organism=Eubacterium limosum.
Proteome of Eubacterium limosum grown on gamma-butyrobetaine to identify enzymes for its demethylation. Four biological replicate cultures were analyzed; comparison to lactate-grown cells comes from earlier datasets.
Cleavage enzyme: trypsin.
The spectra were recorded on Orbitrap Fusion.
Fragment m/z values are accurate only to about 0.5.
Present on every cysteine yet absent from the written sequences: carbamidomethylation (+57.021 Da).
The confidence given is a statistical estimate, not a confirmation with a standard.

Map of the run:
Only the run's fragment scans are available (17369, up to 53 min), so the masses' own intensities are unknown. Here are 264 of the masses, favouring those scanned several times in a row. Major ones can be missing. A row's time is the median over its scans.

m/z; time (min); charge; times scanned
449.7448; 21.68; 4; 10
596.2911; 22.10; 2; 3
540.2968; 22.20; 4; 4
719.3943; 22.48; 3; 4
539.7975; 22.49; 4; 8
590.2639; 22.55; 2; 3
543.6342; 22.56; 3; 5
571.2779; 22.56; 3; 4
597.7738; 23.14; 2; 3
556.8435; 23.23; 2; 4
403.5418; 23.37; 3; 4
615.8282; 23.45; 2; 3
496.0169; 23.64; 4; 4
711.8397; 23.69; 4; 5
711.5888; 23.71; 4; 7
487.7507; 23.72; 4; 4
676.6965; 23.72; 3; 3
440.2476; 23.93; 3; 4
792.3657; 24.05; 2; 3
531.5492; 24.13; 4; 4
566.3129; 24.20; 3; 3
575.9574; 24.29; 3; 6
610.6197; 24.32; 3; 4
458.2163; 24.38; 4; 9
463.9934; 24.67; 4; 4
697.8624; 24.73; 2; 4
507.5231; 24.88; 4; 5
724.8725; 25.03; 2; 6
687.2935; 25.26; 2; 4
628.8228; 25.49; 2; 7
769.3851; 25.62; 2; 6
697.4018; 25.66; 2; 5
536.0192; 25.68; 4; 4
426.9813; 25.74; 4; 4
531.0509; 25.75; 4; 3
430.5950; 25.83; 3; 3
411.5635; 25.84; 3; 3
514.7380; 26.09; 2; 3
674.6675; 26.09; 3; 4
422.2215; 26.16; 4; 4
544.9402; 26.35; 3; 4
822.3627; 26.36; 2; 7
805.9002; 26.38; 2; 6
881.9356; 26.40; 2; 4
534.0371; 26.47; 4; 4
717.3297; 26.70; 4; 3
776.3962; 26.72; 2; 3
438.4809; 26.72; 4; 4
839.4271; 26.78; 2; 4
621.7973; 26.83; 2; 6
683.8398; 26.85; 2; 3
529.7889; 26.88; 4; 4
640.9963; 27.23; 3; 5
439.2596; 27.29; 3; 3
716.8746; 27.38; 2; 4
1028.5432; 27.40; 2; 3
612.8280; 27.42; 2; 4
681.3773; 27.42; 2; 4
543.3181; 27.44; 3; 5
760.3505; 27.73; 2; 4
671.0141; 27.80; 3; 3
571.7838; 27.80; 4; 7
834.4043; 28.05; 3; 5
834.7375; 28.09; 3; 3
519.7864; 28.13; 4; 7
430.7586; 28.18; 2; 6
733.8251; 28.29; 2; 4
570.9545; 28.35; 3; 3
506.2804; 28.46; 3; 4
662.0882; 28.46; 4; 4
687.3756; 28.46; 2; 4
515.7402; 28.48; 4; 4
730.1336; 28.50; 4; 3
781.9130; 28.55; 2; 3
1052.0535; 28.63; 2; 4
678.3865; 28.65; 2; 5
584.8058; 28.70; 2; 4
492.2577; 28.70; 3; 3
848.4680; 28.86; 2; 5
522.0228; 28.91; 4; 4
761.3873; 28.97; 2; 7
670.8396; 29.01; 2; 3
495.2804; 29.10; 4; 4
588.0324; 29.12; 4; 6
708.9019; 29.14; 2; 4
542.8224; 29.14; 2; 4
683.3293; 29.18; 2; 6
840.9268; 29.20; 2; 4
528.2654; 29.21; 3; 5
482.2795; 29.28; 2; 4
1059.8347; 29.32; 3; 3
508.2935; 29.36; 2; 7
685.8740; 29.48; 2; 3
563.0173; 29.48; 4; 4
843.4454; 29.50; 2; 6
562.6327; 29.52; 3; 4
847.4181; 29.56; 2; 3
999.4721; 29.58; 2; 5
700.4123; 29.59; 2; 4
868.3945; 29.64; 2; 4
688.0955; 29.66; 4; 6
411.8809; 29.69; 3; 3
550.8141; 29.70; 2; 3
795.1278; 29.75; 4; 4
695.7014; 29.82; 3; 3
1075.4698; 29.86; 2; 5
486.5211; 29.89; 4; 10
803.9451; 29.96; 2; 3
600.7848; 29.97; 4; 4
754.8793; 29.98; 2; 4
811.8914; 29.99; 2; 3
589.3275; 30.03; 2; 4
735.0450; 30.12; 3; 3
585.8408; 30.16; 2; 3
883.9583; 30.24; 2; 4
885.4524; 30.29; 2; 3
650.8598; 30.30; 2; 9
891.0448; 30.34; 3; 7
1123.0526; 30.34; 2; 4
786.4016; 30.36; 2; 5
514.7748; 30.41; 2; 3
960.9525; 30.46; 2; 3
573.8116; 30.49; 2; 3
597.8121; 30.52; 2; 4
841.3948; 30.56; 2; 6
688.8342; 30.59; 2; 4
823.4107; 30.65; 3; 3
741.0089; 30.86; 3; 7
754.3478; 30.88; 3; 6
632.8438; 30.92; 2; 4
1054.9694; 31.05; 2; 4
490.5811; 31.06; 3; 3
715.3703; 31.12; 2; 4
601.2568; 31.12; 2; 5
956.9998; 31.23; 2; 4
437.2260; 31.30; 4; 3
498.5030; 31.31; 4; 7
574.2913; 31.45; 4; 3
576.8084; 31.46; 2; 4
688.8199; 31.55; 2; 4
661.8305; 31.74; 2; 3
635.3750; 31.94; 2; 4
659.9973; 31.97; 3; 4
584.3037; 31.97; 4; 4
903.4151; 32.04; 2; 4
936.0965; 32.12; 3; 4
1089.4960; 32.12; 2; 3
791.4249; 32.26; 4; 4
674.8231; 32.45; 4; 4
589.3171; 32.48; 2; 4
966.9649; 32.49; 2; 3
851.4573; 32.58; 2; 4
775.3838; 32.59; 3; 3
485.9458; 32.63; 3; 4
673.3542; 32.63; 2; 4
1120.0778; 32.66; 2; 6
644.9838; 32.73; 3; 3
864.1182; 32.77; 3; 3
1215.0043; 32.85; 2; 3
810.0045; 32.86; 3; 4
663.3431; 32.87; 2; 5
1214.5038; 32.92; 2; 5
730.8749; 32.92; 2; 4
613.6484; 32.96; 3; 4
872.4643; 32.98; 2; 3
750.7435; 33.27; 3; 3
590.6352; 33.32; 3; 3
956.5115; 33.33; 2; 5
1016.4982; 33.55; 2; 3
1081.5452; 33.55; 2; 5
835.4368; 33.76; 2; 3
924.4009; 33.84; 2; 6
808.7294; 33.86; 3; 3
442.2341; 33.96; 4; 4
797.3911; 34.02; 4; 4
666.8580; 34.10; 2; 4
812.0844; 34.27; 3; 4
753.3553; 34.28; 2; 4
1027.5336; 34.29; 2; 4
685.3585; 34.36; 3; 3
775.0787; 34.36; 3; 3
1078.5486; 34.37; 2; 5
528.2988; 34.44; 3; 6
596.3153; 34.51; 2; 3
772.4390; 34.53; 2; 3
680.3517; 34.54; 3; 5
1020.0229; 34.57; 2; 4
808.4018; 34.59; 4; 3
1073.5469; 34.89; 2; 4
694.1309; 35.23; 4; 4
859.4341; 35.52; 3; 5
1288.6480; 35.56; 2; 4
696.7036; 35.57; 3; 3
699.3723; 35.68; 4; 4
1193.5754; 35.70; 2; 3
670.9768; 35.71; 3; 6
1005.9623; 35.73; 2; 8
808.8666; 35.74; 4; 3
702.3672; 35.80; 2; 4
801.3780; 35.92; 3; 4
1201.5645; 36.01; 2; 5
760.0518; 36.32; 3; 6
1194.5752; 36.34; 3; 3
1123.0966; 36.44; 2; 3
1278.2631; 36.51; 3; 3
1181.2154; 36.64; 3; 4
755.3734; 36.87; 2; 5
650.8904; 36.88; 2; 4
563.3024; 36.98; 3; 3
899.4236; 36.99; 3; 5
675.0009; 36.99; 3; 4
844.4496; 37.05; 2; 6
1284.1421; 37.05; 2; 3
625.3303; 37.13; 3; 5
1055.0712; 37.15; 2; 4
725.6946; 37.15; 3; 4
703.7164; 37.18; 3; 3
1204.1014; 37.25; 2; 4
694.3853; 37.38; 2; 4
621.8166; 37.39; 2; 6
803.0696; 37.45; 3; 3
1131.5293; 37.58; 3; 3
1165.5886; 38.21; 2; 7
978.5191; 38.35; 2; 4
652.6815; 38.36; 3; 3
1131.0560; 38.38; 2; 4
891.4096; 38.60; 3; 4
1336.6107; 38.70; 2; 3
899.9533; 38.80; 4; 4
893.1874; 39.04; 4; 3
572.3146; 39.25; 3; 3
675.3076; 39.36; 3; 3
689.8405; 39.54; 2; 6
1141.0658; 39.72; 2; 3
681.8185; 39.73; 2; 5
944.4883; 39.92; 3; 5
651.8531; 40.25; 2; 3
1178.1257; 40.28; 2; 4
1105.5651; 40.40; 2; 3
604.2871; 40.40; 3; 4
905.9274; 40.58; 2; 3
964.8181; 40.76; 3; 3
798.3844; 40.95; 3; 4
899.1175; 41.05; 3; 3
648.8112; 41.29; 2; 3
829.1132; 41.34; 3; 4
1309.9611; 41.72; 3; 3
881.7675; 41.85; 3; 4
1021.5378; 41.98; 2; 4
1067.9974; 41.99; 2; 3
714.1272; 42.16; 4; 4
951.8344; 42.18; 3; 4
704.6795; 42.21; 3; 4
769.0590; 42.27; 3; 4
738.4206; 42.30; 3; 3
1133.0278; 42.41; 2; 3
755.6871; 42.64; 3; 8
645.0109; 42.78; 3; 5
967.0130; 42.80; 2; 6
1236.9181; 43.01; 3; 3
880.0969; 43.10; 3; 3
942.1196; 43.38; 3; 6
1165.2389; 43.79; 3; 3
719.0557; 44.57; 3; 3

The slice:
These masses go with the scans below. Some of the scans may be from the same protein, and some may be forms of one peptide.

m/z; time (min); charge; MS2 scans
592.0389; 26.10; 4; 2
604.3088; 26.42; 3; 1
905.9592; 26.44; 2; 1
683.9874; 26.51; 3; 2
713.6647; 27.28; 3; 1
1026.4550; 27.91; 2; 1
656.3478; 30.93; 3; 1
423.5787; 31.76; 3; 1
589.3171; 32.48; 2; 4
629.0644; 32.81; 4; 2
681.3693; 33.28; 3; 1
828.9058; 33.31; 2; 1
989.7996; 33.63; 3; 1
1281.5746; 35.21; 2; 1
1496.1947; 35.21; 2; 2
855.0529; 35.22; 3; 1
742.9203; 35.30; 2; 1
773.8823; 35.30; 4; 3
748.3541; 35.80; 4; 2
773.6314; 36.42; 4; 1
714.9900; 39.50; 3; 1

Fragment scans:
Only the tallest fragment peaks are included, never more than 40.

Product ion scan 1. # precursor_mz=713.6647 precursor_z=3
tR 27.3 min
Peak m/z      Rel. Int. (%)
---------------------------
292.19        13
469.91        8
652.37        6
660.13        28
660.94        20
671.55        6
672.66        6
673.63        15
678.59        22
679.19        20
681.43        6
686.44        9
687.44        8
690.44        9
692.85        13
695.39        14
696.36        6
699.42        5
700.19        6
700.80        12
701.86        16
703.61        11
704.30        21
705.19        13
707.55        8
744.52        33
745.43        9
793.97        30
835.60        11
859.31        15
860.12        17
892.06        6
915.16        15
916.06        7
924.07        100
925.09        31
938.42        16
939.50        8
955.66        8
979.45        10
Proposed sequence: unidentified

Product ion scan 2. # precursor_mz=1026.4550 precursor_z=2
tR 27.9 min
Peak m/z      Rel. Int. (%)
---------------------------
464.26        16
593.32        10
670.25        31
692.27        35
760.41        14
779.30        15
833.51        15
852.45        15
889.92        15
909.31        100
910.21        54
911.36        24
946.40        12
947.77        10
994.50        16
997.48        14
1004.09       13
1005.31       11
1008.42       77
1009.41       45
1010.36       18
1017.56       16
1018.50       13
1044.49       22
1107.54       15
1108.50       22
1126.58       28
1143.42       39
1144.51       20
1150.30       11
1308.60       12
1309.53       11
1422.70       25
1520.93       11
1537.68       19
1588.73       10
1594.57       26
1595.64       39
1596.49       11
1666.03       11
Proposed sequence: TGDIAGDNSNVVGCVEMGEK [secure]
Peak identities:
464.26  y(4)
593.32  y(5)
692.27  y(6)
760.41  y(14)-H2O++
833.51  y(16)++
852.45  y(7)
889.92  y(17)++
909.31  y(8)
910.21  y(8) M+1
947.77  y(18)++
1008.42  y(9)
1009.41  y(9) M+1
1017.56  precursor-H2O++
1044.49  b(11)
1107.54  y(10)
1126.58  b(12)-NH3
1143.42  b(12)
1144.51  b(12) M+1
1308.60  y(12)
1309.53  y(12) M+1
1422.70  y(13)
1537.68  y(14)
1588.73  b(16)
1594.57  y(15)

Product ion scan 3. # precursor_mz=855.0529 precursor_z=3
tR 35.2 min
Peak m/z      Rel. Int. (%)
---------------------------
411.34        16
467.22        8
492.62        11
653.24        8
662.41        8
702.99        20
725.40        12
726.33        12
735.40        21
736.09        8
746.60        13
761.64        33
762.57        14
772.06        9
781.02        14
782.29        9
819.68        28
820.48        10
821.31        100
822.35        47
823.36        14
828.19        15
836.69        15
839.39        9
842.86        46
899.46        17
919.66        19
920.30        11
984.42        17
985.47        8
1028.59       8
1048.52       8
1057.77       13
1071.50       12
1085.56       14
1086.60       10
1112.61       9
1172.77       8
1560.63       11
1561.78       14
Proposed sequence: unassigned

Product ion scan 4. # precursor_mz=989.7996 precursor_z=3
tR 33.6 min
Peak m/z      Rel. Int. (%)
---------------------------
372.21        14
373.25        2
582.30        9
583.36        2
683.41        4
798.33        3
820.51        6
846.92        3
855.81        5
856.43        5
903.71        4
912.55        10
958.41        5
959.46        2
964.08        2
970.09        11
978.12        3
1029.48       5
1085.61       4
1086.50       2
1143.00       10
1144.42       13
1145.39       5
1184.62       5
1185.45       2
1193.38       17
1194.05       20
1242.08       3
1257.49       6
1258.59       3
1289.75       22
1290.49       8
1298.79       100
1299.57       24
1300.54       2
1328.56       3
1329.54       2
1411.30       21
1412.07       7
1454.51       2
Proposed sequence: YNHTFDYTEVLAGGAAIDACDTPLPQK [probable]
Peak identities:
372.21  y(3)
373.25  y(3) M+1
582.30  y(5)
583.36  y(5) M+1
683.41  y(6)
798.33  y(7)
820.51  b(15)++
846.92  b(16)-H2O++
855.81  b(16)++
912.55  b(17)++
958.41  y(8)
959.46  y(8) M+1
970.09  b(18)++
1029.48  y(9)
1085.61  b(20)++
1143.00  b(21)++
1144.42  y(10)
1145.39  y(10) M+1
1184.62  b(22)-H2O++
1193.38  b(22)++
1242.08  b(23)++
1257.49  y(11)
1258.59  y(11) M+1
1289.75  b(24)-H2O++
1298.79  b(24)++
1328.56  y(12)
1329.54  y(12) M+1
1411.30  b(26)++

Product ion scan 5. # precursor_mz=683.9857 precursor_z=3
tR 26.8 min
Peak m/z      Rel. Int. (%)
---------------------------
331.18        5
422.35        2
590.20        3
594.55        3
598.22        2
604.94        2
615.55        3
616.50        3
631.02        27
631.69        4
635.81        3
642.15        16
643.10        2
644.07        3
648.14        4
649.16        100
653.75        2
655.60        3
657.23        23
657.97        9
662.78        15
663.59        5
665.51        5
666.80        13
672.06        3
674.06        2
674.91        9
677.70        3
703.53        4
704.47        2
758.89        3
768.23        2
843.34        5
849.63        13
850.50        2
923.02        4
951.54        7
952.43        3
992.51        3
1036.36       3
Proposed sequence: FGM(ox)YEPIHGSAPDIAGQDK at M+1 [probable]
Peak identities:
598.22  y(12)++
631.02  y(6)
644.07  b(5)
703.53  y(14)++
843.34  y(8)
849.63  y(16)++
923.02  y(17)++
951.54  y(18)++

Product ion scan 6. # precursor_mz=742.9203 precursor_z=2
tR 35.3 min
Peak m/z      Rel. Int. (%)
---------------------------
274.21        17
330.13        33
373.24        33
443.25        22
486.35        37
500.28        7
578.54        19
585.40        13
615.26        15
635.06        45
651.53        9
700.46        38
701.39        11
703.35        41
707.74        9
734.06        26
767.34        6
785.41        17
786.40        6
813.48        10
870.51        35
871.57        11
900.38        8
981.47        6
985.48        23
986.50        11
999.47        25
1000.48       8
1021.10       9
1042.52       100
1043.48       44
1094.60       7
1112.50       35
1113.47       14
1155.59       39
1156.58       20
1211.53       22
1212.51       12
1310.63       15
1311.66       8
Proposed sequence: SEIIGDGLDVLVVR [secure]
Peak identities:
274.21  y(2)
330.13  b(3)
373.24  y(3)
443.25  b(4)
486.35  y(4)
500.28  b(5)
578.54  y(11)++
585.40  y(5)
615.26  b(6)
635.06  y(12)++
700.46  y(6)
701.39  y(6) M+1
734.06  precursor-H2O++
767.34  b(8)-H2O
785.41  b(8)
786.40  b(8) M+1
813.48  y(7)
870.51  y(8)
871.57  y(8) M+1
900.38  b(9)
981.47  b(10)-H2O
985.48  y(9)
986.50  y(9) M+1
999.47  b(10)
1000.48  b(10) M+1
1042.52  y(10)
1043.48  y(10) M+1
1094.60  b(11)-H2O
1112.50  b(11)
1113.47  b(11) M+1
1155.59  y(11)
1156.58  y(11) M+1
1211.53  b(12)
1212.51  b(12) M+1
1310.63  b(13)
1311.66  b(13) M+1

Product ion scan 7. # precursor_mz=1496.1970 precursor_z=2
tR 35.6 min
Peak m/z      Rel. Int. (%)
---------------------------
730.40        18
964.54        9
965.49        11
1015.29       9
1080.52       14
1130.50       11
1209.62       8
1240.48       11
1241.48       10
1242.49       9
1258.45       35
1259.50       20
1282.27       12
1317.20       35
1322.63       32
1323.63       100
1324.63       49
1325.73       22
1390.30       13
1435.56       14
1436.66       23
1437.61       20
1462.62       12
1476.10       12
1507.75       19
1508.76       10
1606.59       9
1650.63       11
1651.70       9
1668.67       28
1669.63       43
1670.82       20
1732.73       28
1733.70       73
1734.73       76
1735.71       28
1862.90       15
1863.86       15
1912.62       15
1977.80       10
Proposed sequence: VLESNQDLDDEPEAINEDAYAN(deam)WIVK [uncertain]; VLESNQDLDDEPEAIN(deam)EDAYANWIVK [outside chance]
The site of the modification is ambiguous.
Peak identities under the best match:
965.49  y(8)
1080.52  y(9)
1209.62  y(10)
1240.48  b(11)-H2O
1258.45  b(11)
1259.50  b(11) M+1
1282.27  y(22)++
1323.63  y(11)
1324.63  y(11) M+1
1390.30  y(24)++
1436.66  y(12)
1437.61  y(12) M+1
1507.75  y(13)
1508.76  y(13) M+1
1650.63  b(15)-H2O
1668.67  b(15)
1733.70  y(15)
1734.73  y(15) M+1
1862.90  y(16)
1863.86  y(16) M+1
1977.80  y(17)

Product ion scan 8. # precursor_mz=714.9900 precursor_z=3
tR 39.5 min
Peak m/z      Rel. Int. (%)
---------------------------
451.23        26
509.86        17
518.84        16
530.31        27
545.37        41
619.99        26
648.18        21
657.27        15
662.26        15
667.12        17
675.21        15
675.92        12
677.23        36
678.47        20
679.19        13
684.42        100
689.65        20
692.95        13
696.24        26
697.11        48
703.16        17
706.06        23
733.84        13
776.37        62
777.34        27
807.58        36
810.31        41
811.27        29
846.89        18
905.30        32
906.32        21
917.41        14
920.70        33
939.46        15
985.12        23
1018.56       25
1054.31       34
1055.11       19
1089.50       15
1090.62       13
Proposed sequence: MGDILFVELADEDDEFER [secure]
Peak identities:
451.23  y(3)
509.86  b(9)++
530.31  b(5)
545.37  b(10)++
619.99  y(10)++
677.23  b(6)
684.42  y(11)++
733.84  y(12)++
776.37  b(7)
777.34  b(7) M+1
807.58  y(13)++
810.31  y(6)
846.89  b(15)++
905.30  b(8)
906.32  b(8) M+1
920.70  y(15)++ or b(16)++
939.46  y(7)
985.12  b(17)++
1018.56  b(9)
1054.31  y(8)
1089.50  b(10)
1090.62  b(10) M+1

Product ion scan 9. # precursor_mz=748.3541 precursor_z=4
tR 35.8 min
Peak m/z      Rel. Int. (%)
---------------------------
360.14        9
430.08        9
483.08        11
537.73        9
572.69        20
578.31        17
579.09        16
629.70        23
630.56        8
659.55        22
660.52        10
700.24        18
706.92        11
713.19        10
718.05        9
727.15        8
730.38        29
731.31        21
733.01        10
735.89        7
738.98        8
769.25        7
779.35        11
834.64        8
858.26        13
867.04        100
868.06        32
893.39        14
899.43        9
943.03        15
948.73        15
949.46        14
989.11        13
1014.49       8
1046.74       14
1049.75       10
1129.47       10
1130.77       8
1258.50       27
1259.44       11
Proposed sequence: VLESNQDLDDEPEAINEDAYANWIVK [probable]
Peak identities:
659.55  y(5)
660.52  y(5) M+1
730.38  y(6)
834.64  b(15)++
867.04  y(15)++
893.39  y(7)
899.43  b(8)
989.11  y(17)++
1014.49  b(9)
1046.74  y(18)++
1049.75  b(19)++
1129.47  b(10)
1258.50  b(11)
1259.44  b(11) M+1

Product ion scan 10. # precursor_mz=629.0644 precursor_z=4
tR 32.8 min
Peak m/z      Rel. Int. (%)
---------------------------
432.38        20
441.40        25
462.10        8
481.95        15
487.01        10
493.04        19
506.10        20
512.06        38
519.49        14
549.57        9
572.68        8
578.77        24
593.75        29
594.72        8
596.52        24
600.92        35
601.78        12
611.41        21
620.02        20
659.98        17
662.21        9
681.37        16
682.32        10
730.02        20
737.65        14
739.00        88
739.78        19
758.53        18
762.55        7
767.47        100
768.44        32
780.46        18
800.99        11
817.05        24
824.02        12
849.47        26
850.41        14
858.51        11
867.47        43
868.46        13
Proposed sequence: LPELDIVSIGPDMHDIHTPEER [probable]
Peak identities:
441.40  y(7)++
512.06  y(13)+++
572.68  y(15)-H2O+++
681.37  b(6)
739.00  y(12)++
767.47  y(13)++
780.46  b(7)
817.05  b(15)++
824.02  y(14)++
849.47  b(8)-H2O
850.41  b(8)-H2O M+1
867.47  b(8) or y(15)++

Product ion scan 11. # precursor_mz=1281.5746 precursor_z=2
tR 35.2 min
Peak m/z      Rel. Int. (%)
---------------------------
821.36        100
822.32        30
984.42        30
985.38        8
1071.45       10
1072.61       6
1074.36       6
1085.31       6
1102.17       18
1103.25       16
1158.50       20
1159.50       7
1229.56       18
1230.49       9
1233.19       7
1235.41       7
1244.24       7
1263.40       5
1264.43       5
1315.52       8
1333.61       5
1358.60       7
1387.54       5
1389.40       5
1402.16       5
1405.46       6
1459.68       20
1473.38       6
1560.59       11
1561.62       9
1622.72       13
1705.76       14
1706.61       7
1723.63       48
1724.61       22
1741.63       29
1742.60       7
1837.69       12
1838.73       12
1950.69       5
Proposed sequence: AFTEYLGGTYTEASSYPAWEYR [secure]
Peak identities:
821.36  y(6)
822.32  y(6) M+1
984.42  y(7)
985.38  y(7) M+1
1071.45  y(8)
1072.61  y(8) M+1
1158.50  y(9)
1159.50  y(9) M+1
1229.56  y(10)
1230.49  y(10) M+1
1315.52  b(12)-H2O
1333.61  b(12)
1358.60  y(11)
1387.54  b(13)-NH3
1459.68  y(12)
1560.59  b(15)-H2O
1561.62  b(15)-H2O M+1
1622.72  y(13)
1705.76  y(14)-H2O
1723.63  y(14)
1724.61  y(14) M+1
1741.63  b(16)
1742.60  b(16) M+1
1837.69  y(16)

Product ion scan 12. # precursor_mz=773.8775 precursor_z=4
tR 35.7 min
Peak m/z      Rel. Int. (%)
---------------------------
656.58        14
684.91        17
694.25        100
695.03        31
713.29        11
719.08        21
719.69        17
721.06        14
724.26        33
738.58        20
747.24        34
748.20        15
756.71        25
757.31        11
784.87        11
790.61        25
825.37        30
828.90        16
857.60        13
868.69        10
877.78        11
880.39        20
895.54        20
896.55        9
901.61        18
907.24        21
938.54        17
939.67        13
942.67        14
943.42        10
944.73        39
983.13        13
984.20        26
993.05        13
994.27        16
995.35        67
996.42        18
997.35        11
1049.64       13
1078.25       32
Proposed sequence: YDKEQHLWVAVDDNVATIGITDFAQ(deam)DK [probable]
Peak identities:
724.26  y(6)
747.24  y(14)++
825.37  y(7)
857.60  b(14)++
907.24  b(15)++
942.67  b(16)++
944.73  b(25)+++
993.05  b(17)++
995.35  y(9)
996.42  y(9) M+1
1049.64  b(18)++
1078.25  b(19)++

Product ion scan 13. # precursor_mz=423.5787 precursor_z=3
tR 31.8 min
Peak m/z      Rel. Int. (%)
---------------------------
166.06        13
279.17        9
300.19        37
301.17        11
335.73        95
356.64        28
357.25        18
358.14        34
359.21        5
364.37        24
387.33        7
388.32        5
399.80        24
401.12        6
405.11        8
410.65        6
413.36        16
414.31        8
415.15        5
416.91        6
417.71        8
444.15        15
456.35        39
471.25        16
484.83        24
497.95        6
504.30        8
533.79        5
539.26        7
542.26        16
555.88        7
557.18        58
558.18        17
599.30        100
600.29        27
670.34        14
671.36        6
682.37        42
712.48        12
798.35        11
Proposed sequence: ASDAVLLGALGGPK [secure]
Peak identities:
279.17  b(6)++
300.19  y(7)++
301.17  y(3)
335.73  b(7)++
356.64  y(8)++
358.14  y(4)
359.21  y(4) M+1
364.37  b(8)++
399.80  b(9)++
413.36  y(9)++
417.71  precursor-H2O+++
444.15  b(5)
456.35  b(10)++
471.25  y(5)
484.83  b(11)++
504.30  b(12)-H2O++
539.26  b(6)-H2O
542.26  y(6)
555.88  y(12)++
557.18  b(6)
558.18  b(6) M+1
599.30  y(7) or y(13)++
670.34  b(7)
671.36  b(7) M+1
712.48  y(8)
798.35  b(9)

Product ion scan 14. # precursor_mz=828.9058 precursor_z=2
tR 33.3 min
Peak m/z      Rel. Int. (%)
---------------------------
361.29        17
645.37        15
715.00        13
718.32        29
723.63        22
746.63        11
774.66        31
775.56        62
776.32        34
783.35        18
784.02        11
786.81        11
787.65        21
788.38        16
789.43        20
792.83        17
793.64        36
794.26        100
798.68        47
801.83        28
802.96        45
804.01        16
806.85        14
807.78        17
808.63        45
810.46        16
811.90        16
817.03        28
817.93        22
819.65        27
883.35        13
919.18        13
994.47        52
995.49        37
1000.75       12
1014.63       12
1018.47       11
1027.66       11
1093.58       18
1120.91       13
Proposed sequence: VYSVDVGYGQLDWR [probable]
Peak identities:
361.29  y(2)
645.37  b(6)-H2O
774.66  y(6)
883.35  b(8)
994.47  y(8)
995.49  y(8) M+1
1093.58  y(9)

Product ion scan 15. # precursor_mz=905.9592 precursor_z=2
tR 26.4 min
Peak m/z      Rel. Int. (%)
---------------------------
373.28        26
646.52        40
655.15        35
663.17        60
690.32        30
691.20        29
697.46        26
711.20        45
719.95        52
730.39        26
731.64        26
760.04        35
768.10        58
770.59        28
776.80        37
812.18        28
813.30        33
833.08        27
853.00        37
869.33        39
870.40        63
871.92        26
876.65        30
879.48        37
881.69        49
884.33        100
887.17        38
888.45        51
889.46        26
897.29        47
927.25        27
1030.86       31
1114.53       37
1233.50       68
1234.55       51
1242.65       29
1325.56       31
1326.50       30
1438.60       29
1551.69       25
Proposed sequence: GLTCHQDDANNVIIIK [secure]
Peak identities:
373.28  y(3)
663.17  b(12)++
690.32  y(12)++
697.46  b(6)
719.95  b(13)++
770.59  y(13)++
812.18  b(7)
813.30  y(7)
833.08  b(15)++
884.33  y(8)
927.25  b(8)
1114.53  y(10)
1242.65  y(11)
1325.56  b(12)
1326.50  b(12) M+1
1438.60  b(13)
1551.69  b(14)

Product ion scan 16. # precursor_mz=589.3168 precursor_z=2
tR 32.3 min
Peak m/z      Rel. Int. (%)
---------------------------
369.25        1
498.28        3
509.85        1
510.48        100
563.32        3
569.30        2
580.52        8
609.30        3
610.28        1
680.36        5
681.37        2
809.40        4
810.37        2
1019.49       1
Proposed sequence: ASPLEAPFAFK [probable]
Peak identities:
369.25  b(4)
498.28  b(5)
510.48  y(9)++
569.30  b(6)
580.52  precursor-H2O++
609.30  y(5)
610.28  y(5) M+1
680.36  y(6)
681.37  y(6) M+1
809.40  y(7)
810.37  y(7) M+1
1019.49  y(9)

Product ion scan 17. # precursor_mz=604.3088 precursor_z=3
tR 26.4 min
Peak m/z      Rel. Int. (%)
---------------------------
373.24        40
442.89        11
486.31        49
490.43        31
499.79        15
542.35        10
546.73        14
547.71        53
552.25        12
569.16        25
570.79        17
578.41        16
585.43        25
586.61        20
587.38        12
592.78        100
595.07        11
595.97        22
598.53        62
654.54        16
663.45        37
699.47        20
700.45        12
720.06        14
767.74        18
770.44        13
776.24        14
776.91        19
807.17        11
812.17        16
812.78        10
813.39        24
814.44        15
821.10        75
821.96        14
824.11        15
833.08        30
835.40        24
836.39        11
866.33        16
Same neutral mass as scan 15, in a different charge state and at about the same time. Shared peaks include that scan's b(12)++, b(13)++, b(15)++, y(3), y(7) and y(13)++.
Proposed sequence: GLTCHQDDANNVIIIK [secure]
Peak identities:
373.24  y(3)
442.89  y(8)++
486.31  y(4)
499.79  b(9)++
547.71  y(14)+++ or b(10)-H2O++
569.16  b(5)
585.43  y(5)
598.53  precursor-H2O+++
663.45  b(12)++
699.47  y(6)
720.06  b(13)++
770.44  y(13)++
776.24  b(14)++
813.39  y(7)
814.44  y(7) M+1
821.10  y(14)++
833.08  b(15)++

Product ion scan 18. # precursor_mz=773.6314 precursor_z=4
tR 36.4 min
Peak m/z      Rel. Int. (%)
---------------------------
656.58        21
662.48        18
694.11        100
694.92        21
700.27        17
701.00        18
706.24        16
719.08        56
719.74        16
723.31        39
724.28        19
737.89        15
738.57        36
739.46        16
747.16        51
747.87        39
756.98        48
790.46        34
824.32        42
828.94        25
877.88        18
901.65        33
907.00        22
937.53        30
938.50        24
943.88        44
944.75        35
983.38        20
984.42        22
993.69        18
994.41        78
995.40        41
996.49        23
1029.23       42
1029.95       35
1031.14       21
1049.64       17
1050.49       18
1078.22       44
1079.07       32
Relative to scan 12, this peptide measures about 0.98 Da lighter. Recurring here: that scan's b(15)++, b(18)++, b(19)++ and y(14)++.
Proposed sequence: YDKEQHLWVAVDDNVATIGITDFAQDK [secure]
Peak identities:
662.48  b(17)+++
700.27  b(18)+++
706.24  y(6)-NH3
723.31  y(6)
724.28  y(6) M+1
747.16  y(14)++
756.98  b(20)+++
824.32  y(7)
828.94  b(22)+++
901.65  b(24)+++
907.00  b(15)++
937.53  y(8)
994.41  y(9)
995.40  y(9) M+1
1049.64  b(18)++
1078.22  b(19)++

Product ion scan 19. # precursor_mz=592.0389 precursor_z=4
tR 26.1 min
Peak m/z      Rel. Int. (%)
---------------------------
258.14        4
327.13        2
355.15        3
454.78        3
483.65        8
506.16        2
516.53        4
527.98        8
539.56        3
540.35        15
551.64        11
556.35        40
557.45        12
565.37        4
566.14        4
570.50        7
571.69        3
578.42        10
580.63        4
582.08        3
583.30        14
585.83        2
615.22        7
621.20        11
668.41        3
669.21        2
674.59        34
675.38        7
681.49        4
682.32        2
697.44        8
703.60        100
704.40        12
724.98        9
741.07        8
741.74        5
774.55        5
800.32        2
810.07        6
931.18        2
Proposed sequence: SGLSCELAVSGLHGGHSGQEINR [probable]
Peak identities:
258.14  b(3)
327.13  b(4)-H2O
483.65  y(14)+++
540.35  y(16)+++
578.42  y(17)+++
621.20  y(18)+++
674.59  y(19)+++
681.49  y(13)++
697.44  y(20)-H2O+++
703.60  y(20)+++
724.98  y(14)++
741.07  y(21)+++
774.55  y(15)++
800.32  b(8)-H2O
810.07  y(16)++
931.18  y(18)++

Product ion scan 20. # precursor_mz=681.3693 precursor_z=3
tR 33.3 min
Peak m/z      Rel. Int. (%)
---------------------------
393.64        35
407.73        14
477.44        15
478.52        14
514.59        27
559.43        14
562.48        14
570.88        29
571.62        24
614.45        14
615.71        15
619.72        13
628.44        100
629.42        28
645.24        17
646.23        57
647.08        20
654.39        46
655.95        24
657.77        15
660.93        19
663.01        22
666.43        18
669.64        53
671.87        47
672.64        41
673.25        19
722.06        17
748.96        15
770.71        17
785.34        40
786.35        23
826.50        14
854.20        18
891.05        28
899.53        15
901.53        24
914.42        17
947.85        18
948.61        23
Proposed sequence: DKAGEQLAVDLDPSVIEIK at M+2 [secure]
Peak identities:
393.64  y(7)++
514.59  b(10)++
570.88  b(11)++
614.45  y(11)++
628.44  b(12)++
770.71  y(14)++
785.34  y(7)
786.35  y(7) M+1
891.05  b(17)++
947.85  b(18)++

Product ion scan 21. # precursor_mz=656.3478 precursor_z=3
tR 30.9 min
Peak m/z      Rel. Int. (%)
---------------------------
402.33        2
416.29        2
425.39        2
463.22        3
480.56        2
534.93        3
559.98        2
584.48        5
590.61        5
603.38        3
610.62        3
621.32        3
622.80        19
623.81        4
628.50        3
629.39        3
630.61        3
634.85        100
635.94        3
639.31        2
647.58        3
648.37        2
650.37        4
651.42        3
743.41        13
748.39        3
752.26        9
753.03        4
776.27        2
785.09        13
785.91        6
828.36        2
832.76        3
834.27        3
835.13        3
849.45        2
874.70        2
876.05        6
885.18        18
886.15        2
Proposed sequence: TPTVEAIHAGLECGLISAK [probable]
Peak identities:
559.98  y(11)++
622.80  y(18)+++
628.50  y(12)++
748.39  y(7)
785.09  y(15)++
849.45  b(8)
885.18  y(17)++

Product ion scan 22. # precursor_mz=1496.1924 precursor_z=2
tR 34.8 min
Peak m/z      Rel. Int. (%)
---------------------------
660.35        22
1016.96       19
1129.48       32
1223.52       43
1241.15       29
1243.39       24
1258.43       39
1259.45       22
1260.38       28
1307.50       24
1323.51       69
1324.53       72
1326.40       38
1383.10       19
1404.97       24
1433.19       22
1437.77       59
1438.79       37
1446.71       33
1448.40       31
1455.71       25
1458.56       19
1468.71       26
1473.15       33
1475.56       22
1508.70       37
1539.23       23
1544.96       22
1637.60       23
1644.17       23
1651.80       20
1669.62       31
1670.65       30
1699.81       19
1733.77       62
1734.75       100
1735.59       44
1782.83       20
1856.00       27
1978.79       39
Proposed sequence: VLESNQDLDDEPEAINEDAYAN(deam)WIVK [uncertain]
Peak identities:
660.35  y(5)
1129.48  b(10)
1258.43  b(11)
1259.45  b(11) M+1
1323.51  y(11)
1324.53  y(11) M+1
1446.71  y(25)++
1651.80  b(15)-NH3
1733.77  y(15)
1782.83  b(16)

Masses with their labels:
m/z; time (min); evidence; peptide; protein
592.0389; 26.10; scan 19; SGLSCELAVSGLHGGHSGQEINR; Cytosol non-specific dipeptidase (A0AAC9QVV1)
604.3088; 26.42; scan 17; GLTCHQDDANNVIIIK; Cytosol non-specific dipeptidase (A0AAC9QVV1)
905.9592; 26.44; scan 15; GLTCHQDDANNVIIIK; Cytosol non-specific dipeptidase (A0AAC9QVV1)
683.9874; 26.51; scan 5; FGM(ox)YEPIHGSAPDIAGQDK at M+1; leuB
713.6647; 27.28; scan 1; unlabelled; -
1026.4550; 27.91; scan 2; TGDIAGDNSNVVGCVEMGEK; leuB
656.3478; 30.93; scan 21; TPTVEAIHAGLECGLISAK; Cytosol non-specific dipeptidase (A0AAC9QVV1)
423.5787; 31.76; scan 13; ASDAVLLGALGGPK; leuB
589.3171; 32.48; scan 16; ASPLEAPFAFK; gcvH
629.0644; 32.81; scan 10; LPELDIVSIGPDMHDIHTPEER; Cytosol non-specific dipeptidase (A0AAC9QVV1)
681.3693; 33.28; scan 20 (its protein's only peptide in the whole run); DKAGEQLAVDLDPSVIEIK at M+2; TlyA family RNA methyltransferase (A0ABT5ULB8) (rests on one peptide)
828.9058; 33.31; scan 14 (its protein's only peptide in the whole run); VYSVDVGYGQLDWR; TlyA family RNA methyltransferase (A0ABT5ULB8) (rests on one peptide)
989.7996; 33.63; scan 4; YNHTFDYTEVLAGGAAIDACDTPLPQK; leuB
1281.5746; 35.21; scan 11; AFTEYLGGTYTEASSYPAWEYR; Cytosol non-specific dipeptidase (A0AAC9QVV1)
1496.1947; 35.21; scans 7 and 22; VLESNQDLDDEPEAINEDAYAN(deam)WIVK (uncertain); gcvH, if the peptide is right
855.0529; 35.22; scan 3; unlabelled; -
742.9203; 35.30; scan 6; SEIIGDGLDVLVVR; leuB
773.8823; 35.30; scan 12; YDKEQHLWVAVDDNVATIGITDFAQ(deam)DK; gcvH
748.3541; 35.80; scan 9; VLESNQDLDDEPEAINEDAYANWIVK; gcvH
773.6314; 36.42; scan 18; YDKEQHLWVAVDDNVATIGITDFAQDK; gcvH
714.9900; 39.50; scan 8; MGDILFVELADEDDEFER; gcvH

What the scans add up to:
- Scans 2, 4, 5, 6 and 13: 5 peptides of 3-isopropylmalate dehydrogenase (leuB, A0AAC9QY65). These scans cover residues 32-58, 65-78, 122-135, 270-288 and 329-348 of its 353 residues.
- Scans 8, 9, 12, 16 and 18: 4 peptides of Glycine cleavage system H protein (gcvH, A0AAC9QSN4). These scans cover residues 9-53 and 66-102 of its 126 residues. Scans 7 and 22 may belong here too.
- Scans 10, 11, 15, 17, 19 and 21: 5 peptides of Cytosol non-specific dipeptidase (B2M23_13870, A0AAC9QVV1). These scans cover residues 45-60, 200-222, 382-403 and 423-463 of its 484 residues.
- Scans 14 and 20: 2 peptides of TlyA family RNA methyltransferase (PTZ04_05420, A0ABT5ULB8). These scans cover residues 39-57 and 109-122 of its 283 residues.